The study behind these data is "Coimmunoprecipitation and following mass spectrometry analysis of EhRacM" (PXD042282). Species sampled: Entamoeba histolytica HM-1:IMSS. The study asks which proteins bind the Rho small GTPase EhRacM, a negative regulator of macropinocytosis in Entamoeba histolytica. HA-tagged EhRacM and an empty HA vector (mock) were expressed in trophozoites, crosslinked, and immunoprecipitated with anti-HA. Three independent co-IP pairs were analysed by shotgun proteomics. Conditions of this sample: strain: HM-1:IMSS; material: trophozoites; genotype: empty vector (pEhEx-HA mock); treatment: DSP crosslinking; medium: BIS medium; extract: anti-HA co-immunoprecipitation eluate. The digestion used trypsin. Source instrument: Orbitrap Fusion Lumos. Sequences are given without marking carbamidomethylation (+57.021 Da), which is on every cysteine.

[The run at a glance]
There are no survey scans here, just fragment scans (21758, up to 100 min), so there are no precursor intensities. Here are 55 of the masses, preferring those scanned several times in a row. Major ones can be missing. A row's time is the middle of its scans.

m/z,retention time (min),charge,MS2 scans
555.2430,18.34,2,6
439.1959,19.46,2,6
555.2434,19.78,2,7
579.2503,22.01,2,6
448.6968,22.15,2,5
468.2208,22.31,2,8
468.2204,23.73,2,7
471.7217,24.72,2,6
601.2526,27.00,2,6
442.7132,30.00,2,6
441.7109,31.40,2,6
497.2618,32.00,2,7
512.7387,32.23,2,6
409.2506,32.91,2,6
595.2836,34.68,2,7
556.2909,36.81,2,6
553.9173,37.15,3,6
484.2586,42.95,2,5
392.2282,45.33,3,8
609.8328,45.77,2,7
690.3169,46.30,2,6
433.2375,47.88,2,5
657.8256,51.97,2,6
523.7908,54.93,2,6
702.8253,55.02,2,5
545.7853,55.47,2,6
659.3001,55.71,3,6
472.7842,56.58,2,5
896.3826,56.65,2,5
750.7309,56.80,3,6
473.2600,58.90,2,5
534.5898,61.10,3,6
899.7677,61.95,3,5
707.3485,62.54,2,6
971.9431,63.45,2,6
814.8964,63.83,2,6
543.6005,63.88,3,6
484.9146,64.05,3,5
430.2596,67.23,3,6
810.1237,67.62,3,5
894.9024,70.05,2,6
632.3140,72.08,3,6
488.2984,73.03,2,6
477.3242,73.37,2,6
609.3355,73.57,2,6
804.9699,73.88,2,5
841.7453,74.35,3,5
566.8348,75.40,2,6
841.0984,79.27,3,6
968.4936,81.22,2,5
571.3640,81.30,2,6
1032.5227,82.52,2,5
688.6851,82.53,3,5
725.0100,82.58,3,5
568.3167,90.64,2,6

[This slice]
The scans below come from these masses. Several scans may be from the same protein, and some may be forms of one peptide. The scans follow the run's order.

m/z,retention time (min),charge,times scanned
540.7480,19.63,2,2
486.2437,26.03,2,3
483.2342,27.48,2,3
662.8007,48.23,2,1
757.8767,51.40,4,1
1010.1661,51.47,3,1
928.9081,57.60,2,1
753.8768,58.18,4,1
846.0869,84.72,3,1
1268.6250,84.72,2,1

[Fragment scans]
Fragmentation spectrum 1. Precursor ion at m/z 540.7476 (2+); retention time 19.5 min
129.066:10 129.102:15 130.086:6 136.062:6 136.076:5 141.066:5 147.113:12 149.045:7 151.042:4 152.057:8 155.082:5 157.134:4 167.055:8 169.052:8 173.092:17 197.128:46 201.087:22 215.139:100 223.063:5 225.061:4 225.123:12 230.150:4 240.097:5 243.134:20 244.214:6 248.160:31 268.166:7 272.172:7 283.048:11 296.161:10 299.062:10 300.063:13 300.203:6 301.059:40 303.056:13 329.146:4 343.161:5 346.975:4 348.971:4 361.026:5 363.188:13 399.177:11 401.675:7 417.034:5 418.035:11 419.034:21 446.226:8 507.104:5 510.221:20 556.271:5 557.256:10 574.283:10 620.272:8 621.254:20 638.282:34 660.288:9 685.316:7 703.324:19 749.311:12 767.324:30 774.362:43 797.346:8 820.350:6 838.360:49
First choice: ELAEQM[+15.9949]DTK
Conf.: secure, 99%
Assigned peaks:
y1	147.113
y2	248.160
y3	363.188
y4	510.221
y5	638.282
y6	767.324
y7	838.360
b2	243.134
y1-H2O	129.102
y1-NH3	130.086
y2-H2O	230.150
y4-CH4SO	446.226
y5-CH4SO	574.283
y5-H2O	620.272
y5-NH3	621.254
y6-CH4SO	703.324
y6-H2O	749.311
y7-CH4SO	774.362
y7-H2O	820.350
b2-H2O	225.123
b3-H2O	296.161
a2	215.139
internal-AE-CO	173.092
internal-AE	201.087
internal-AEQ	329.146

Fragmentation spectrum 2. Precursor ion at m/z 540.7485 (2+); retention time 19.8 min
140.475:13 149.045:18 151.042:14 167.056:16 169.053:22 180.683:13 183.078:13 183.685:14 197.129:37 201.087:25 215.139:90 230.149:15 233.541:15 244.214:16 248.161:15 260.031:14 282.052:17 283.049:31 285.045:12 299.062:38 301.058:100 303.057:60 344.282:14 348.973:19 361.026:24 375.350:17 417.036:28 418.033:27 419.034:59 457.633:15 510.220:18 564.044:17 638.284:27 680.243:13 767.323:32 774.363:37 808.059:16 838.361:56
Same precursor as scan 1 and at about the same time. Recurring here: that scan's y2, y4, y5, y6 and y7.
First choice: ELAEQM[+15.9949]DTK
Conf.: secure, 99%
Assigned peaks:
y2	248.161
y4	510.220
y5	638.284
y6	767.323
y7	838.361
y2-H2O	230.149
y7-CH4SO	774.363
a2	215.139

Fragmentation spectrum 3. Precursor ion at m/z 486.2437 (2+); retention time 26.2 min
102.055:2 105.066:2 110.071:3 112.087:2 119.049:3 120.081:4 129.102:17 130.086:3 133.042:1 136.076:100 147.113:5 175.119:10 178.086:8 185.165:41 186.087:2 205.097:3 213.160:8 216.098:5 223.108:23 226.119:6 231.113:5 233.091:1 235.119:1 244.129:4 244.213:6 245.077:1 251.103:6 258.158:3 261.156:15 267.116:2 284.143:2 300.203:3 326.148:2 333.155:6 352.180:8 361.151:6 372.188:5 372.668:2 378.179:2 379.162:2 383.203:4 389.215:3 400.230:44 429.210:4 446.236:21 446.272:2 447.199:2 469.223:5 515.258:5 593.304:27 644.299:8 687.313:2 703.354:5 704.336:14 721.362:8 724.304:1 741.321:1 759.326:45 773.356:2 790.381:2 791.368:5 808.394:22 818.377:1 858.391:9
First choice: LVDEDPQR
Conf.: secure, 99%
Assigned peaks:
y1	175.119
y3	400.230
y4	515.258
y5	644.299
y6	759.326
y7	858.391
b2	213.160
y3-NH3	383.203
y6-H2O	741.321
a2	185.165
Imm-E	102.055
Imm-R-NH3	112.087

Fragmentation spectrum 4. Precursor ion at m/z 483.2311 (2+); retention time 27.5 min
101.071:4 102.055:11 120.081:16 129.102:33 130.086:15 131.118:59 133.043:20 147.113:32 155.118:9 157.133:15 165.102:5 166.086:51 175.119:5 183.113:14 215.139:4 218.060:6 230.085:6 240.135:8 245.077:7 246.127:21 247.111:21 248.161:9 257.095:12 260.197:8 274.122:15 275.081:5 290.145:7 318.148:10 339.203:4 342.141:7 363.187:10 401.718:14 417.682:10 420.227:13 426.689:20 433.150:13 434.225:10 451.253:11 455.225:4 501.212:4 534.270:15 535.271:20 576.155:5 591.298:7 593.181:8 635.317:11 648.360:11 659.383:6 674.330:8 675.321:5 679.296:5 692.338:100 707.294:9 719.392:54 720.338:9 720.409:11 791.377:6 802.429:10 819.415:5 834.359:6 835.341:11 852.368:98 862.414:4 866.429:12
First choice: ICGTNCIK
Conf.: secure, 99%
Assigned peaks:
y1	147.113
y2	260.197
y3	420.227
y4	534.270
y5	635.317
y6	692.338
y7	852.368
y7 2+	426.689
b2	274.122
y1-H2O	129.102
y1-NH3	130.086
y6-H2O	674.330
y7-H2O	834.359
y7-NH3	835.341
y7-H2O 2+	417.682
a2	246.127
internal-CGTN	433.150
Imm-C(cam)	133.043
Looks chimeric with: VM[+15.9949]ALTASEK [z=2] - b2 247.111, b3 318.148, y3 363.187, y4 434.225, y5 535.271, y6 648.360, y7 719.392, y8 866.429

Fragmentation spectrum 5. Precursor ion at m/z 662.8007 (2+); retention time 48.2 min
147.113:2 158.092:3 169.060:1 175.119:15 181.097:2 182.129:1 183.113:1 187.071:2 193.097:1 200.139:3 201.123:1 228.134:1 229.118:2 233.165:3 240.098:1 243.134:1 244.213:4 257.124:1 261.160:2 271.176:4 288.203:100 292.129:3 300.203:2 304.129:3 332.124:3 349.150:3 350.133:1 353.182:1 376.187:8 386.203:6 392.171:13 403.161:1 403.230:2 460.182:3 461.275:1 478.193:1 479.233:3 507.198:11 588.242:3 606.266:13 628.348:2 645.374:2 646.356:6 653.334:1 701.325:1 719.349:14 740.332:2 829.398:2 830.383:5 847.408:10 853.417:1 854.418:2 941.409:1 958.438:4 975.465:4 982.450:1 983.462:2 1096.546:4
First choice: EGYQQLVDGCR
Conf.: secure, 99%
Assigned peaks:
y1	175.119
y3	392.171
y4	507.198
y5	606.266
y7	847.408
y8	975.465
b2	187.071
b3	350.133
b4	478.193
y1-NH3	158.092
y7-H2O	829.398
y7-NH3	830.383
y8-NH3	958.438
y8-H2O 2+	479.233
b2-H2O	169.060
b3-H2O	332.124
b4-H2O	460.182
b5-H2O	588.242
b6-H2O	701.325
internal-GYQ	349.150

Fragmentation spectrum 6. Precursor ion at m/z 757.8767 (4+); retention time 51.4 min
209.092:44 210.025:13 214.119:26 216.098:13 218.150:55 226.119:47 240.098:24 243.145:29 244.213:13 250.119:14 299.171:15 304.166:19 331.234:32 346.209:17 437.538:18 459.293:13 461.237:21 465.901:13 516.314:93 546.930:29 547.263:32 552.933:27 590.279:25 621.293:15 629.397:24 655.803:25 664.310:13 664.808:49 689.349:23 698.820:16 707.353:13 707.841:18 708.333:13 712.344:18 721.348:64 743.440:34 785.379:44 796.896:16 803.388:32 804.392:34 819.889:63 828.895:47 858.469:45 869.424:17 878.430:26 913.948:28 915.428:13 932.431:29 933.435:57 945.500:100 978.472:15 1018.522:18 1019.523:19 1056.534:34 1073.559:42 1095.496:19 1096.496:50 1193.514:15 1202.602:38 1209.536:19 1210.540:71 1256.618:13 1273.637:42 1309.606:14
First choice: NKPPRPEM[+15.9949]QM[+15.9949]SIQSVAEQSDNIGQIAK
Conf.: secure, 99%
Assigned peaks:
y2	218.150
y3	331.234
y4	459.293
y5	516.314
y6	629.397
y7	743.440
y8	858.469
y9	945.500
y10	1073.559
y11	1202.602
y12	1273.637
b2	243.145
b10 2+	621.293
b11 2+	664.808
b12 2+	721.348
b13 2+	785.379
b14 2+	828.895
b14 3+	552.933
b15 2+	878.430
b16 2+	913.948
b17 2+	978.472
y10-NH3	1056.534
y12-NH3	1256.618
b2-NH3	226.119
b11-H2O 2+	655.803
b12-H2O 2+	712.344
b14-H2O 2+	819.889
b15-H2O 2+	869.424
internal-QS	216.098
internal-IGQ	299.171
Looks chimeric with: GFVNYENVEDAQK [z=2] - b3 304.166, y3 346.209, y4 461.237, y5 590.279, y6 689.349, y7 803.388, y8 932.431, y9 1095.496, y10 1209.536

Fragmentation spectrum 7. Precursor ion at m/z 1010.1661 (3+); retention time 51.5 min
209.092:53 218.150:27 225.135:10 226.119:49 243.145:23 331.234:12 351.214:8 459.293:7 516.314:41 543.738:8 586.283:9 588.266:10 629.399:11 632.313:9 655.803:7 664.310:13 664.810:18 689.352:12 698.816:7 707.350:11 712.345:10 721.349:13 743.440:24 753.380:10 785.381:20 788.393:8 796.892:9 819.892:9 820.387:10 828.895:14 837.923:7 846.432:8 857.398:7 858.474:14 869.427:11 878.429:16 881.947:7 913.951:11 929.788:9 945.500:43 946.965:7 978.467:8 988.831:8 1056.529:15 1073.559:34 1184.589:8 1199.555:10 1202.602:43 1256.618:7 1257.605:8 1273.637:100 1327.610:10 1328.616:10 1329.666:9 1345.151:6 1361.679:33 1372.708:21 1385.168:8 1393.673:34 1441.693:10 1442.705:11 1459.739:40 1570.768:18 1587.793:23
Same neutral mass as scan 6, in a different charge state and at about the same time. The peaks in common include scan 6's y5, y6, y7, y8, y9, y10, y11 and y12.
First choice: NKPPRPEM[+15.9949]QM[+15.9949]SIQSVAEQSDNIGQIAK
Conf.: secure, 99%
Assigned peaks:
y2	218.150
y3	331.234
y4	459.293
y5	516.314
y6	629.399
y7	743.440
y8	858.474
y9	945.500
y10	1073.559
y11	1202.602
y12	1273.637
y13	1372.708
y14	1459.739
y15	1587.793
y24 2+	1345.151
y25 2+	1393.673
b2	243.145
b11	1328.616
b11 2+	664.810
b12	1441.693
b12 2+	721.349
b13 2+	785.381
b14 2+	828.895
b15 2+	878.429
b16 2+	913.951
b17 2+	978.467
y10-NH3	1056.529
y11-H2O	1184.589
y12-NH3	1256.618
y14-NH3	1442.705
y15-NH3	1570.768
y25-CH4SO 2+	1361.679
y25-NH3 2+	1385.168
b2-H2O	225.135
b2-NH3	226.119
b11-H2O 2+	655.803
b12-H2O 2+	712.345
b14-H2O 2+	819.892
b14-NH3 2+	820.387
b15-H2O 2+	869.427
precursor-CH4SO 3+	988.831
internal-PPR	351.214

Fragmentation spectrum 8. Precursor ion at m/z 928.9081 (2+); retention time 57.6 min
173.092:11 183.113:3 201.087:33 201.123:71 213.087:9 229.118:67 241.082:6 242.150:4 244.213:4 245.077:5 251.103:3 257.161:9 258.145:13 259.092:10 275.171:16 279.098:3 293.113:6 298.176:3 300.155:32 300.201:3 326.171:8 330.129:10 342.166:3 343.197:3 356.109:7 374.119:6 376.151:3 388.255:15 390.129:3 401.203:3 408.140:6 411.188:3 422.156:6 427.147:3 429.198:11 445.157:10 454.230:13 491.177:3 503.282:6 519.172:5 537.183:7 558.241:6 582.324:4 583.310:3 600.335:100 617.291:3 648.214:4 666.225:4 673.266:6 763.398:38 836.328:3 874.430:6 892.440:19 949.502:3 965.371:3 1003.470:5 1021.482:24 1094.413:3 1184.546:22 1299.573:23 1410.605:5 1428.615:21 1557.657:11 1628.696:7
First choice: DLAEEDYEEYPDIQK
Conf.: secure, 99%
Assigned peaks:
y2	275.171
y3	388.255
y4	503.282
y5	600.335
y6	763.398
y7	892.440
y8	1021.482
y9	1184.546
y10	1299.573
y11	1428.615
y12	1557.657
y13	1628.696
b2	229.118
b3	300.155
b4	429.198
b5	558.241
b6	673.266
b7	836.328
b8	965.371
b9	1094.413
y2-H2O	257.161
y2-NH3	258.145
y5-H2O	582.324
y5-NH3	583.310
y7-H2O	874.430
y8-H2O	1003.470
y11-H2O	1410.605
b4-H2O	411.188
a2	201.123
a4	401.203
internal-AE-CO	173.092
internal-AE	201.087
internal-PD	213.087
internal-EE-H2O	241.082
internal-IQ	242.150
internal-ED	245.077
internal-DY-CO	251.103
internal-EE	259.092
internal-DY	279.098
internal-YE	293.113
internal-PDI	326.171
internal-AEE	330.129
internal-EED-H2O	356.109
internal-EED	374.119
internal-YPD	376.151
internal-EDY-H2O	390.129
internal-EDY	408.140
internal-YEE	422.156
internal-AEED	445.157
internal-PDIQ	454.230
internal-EEDY	537.183

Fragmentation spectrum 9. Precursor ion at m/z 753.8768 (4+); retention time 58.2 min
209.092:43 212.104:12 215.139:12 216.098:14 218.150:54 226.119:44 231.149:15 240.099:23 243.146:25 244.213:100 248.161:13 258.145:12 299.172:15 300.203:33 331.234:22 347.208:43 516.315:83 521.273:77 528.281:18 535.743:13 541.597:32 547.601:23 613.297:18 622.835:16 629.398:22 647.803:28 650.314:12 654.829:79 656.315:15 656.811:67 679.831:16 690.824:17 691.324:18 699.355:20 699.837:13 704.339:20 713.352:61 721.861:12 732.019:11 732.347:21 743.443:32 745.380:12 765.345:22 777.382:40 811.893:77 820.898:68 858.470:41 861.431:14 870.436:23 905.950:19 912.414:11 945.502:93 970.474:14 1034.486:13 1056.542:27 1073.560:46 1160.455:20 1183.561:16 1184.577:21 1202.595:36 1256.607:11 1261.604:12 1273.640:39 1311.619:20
Compared with scan 7, this peptide measures about 16.00 Da lighter. Recurring here: that scan's y5, y6, y7, y8, y9, y10, y11 and y12. Moved by the same mass, divided by the ion's charge: scan 7's b11 2+ to 656.811, b12 2+ to 713.352, b13 2+ to 777.382, b14 2+ to 820.898, b15 2+ to 870.436.
First choice: NKPPRPEM[+15.9949]QMSIQSVAEQSDNIGQIAK
Conf.: uncertain, 55%
Could also be: NKPPRPEMQM[+15.9949]SIQSVAEQSDNIGQIAK - uncertain, 40%
Assigned peaks (first sequence):
y2	218.150
y3	331.234
y5	516.315
y6	629.398
y7	743.443
y8	858.470
y9	945.502
y10	1073.560
y11	1202.595
y12	1273.640
b2	243.146
b10 2+	613.297
b11 2+	656.811
b12 2+	713.352
b13 2+	777.382
b14 2+	820.898
b14 3+	547.601
b15 2+	870.436
b16 2+	905.950
b17 2+	970.474
y10-NH3	1056.542
y10-H2O 2+	528.281
y12-NH3	1256.607
y14-NH3 2+	721.861
b2-NH3	226.119
b11-H2O 2+	647.803
b14-H2O 2+	811.893
b15-H2O 2+	861.431
internal-QS	216.098
internal-SVA	258.145
internal-IGQ	299.172

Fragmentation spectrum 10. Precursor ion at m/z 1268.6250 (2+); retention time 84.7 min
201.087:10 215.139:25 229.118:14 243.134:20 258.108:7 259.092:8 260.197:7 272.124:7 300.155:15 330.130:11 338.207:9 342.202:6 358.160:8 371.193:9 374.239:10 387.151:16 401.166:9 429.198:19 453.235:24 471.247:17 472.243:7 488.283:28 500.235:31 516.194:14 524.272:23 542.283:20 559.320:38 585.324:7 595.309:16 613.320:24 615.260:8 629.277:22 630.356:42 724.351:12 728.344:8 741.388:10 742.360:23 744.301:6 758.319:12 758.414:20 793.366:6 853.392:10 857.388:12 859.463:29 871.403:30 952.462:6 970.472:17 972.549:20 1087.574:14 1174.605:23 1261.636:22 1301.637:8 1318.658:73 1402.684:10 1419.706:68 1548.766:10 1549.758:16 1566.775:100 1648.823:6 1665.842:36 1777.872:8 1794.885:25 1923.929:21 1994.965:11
First choice: EILDAAEEVFTGSSDLTQAANNLK
Conf.: secure, 99%
Assigned peaks:
y2	260.197
y3	374.239
y4	488.283
y5	559.320
y6	630.356
y7	758.414
y8	859.463
y9	972.549
y10	1087.574
y11	1174.605
y12	1261.636
y13	1318.658
y14	1419.706
y15	1566.775
y16	1665.842
y17	1794.885
y18	1923.929
y19	1994.965
b2	243.134
b4	471.247
b5	542.283
b6	613.320
b7	742.360
b8	871.403
b9	970.472
y7-NH3	741.388
y13-NH3	1301.637
y14-NH3	1402.684
y15-H2O	1548.766
y15-NH3	1549.758
y16-NH3	1648.823
y17-NH3	1777.872
b3-H2O	338.207
b4-H2O	453.235
b5-H2O	524.272
b6-H2O	595.309
b7-H2O	724.351
b8-H2O	853.392
b9-H2O	952.462
a2	215.139
a6	585.324
internal-AE	201.087
internal-LD	229.118
internal-DAA	258.108
internal-EE	259.092
internal-AAE	272.124
internal-LDA	300.155
internal-AEE	330.130
internal-ILD	342.202
internal-EEV	358.160
internal-LDAA	371.193
internal-DAAE	387.151
internal-AAEE	401.166
internal-AEEV	429.198

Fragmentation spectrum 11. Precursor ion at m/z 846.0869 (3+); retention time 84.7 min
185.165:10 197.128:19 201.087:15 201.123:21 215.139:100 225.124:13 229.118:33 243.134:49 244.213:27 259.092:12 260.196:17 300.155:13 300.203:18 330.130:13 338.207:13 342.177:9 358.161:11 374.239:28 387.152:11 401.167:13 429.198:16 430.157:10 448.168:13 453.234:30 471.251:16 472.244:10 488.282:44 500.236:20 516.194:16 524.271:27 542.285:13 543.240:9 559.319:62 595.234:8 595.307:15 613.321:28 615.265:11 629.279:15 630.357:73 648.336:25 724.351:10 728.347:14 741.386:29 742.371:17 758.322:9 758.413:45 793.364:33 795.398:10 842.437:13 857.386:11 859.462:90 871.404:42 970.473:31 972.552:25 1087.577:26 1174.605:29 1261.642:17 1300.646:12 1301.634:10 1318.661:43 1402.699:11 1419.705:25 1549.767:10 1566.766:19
The same neutral mass as scan 10, at another charge and at about the same time. Recurring here: that scan's y8, y9, y10, y11, y12, y13, y14 and y15.
First choice: EILDAAEEVFTGSSDLTQAANNLK
Conf.: secure, 99%
Assigned peaks:
y2	260.196
y3	374.239
y4	488.282
y5	559.319
y6	630.357
y7	758.413
y8	859.462
y9	972.552
y10	1087.577
y11	1174.605
y12	1261.642
y13	1318.661
y14	1419.705
y15	1566.766
b2	243.134
b5	542.285
b6	613.321
b8	871.404
b9	970.473
y7-NH3	741.386
y8-NH3	842.437
y13-H2O	1300.646
y13-NH3	1301.634
b2-H2O	225.124
b3-H2O	338.207
b4-H2O	453.234
b5-H2O	524.271
b6-H2O	595.307
b7-H2O	724.351
a2	215.139
internal-AE	201.087
internal-LD-CO	201.123
internal-LD	229.118
internal-EE	259.092
internal-LDA	300.155
internal-AEE	330.130
internal-NNL	342.177
internal-EEV	358.161
internal-DAAE	387.152
internal-AAEE	401.167
internal-AEEV	429.198

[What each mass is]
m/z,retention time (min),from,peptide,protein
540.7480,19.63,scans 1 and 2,ELAEQM[+15.9949]DTK,Uncharacterized protein (C4M946)
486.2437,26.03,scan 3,LVDEDPQR,Uncharacterized protein (C4M946)
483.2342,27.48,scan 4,ICGTNCIK,Uncharacterized protein (C4M946)
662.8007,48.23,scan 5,EGYQQLVDGCR,Uncharacterized protein (C4M946)
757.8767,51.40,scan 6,NKPPRPEM[+15.9949]QM[+15.9949]SIQSVAEQSDNIGQIAK,Uncharacterized protein (C4M946)
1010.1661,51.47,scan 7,NKPPRPEM[+15.9949]QM[+15.9949]SIQSVAEQSDNIGQIAK,Uncharacterized protein (C4M946)
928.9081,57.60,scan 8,DLAEEDYEEYPDIQK,Uncharacterized protein (C4M946)
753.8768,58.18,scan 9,NKPPRPEM[+15.9949]QMSIQSVAEQSDNIGQIAK (site uncertain),Uncharacterized protein (C4M946)
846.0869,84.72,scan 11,EILDAAEEVFTGSSDLTQAANNLK,Uncharacterized protein (C4M946)
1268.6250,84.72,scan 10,EILDAAEEVFTGSSDLTQAANNLK,Uncharacterized protein (C4M946)

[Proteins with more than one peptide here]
- Scans 1, 2, 3, 4, 5, 6, 7, 8, 9, 10 and 11: 7 peptides of Uncharacterized protein (EHI_083620, C4M946). These scans cover residues 39-104, 110-128 and 150-166 of its 1653 residues.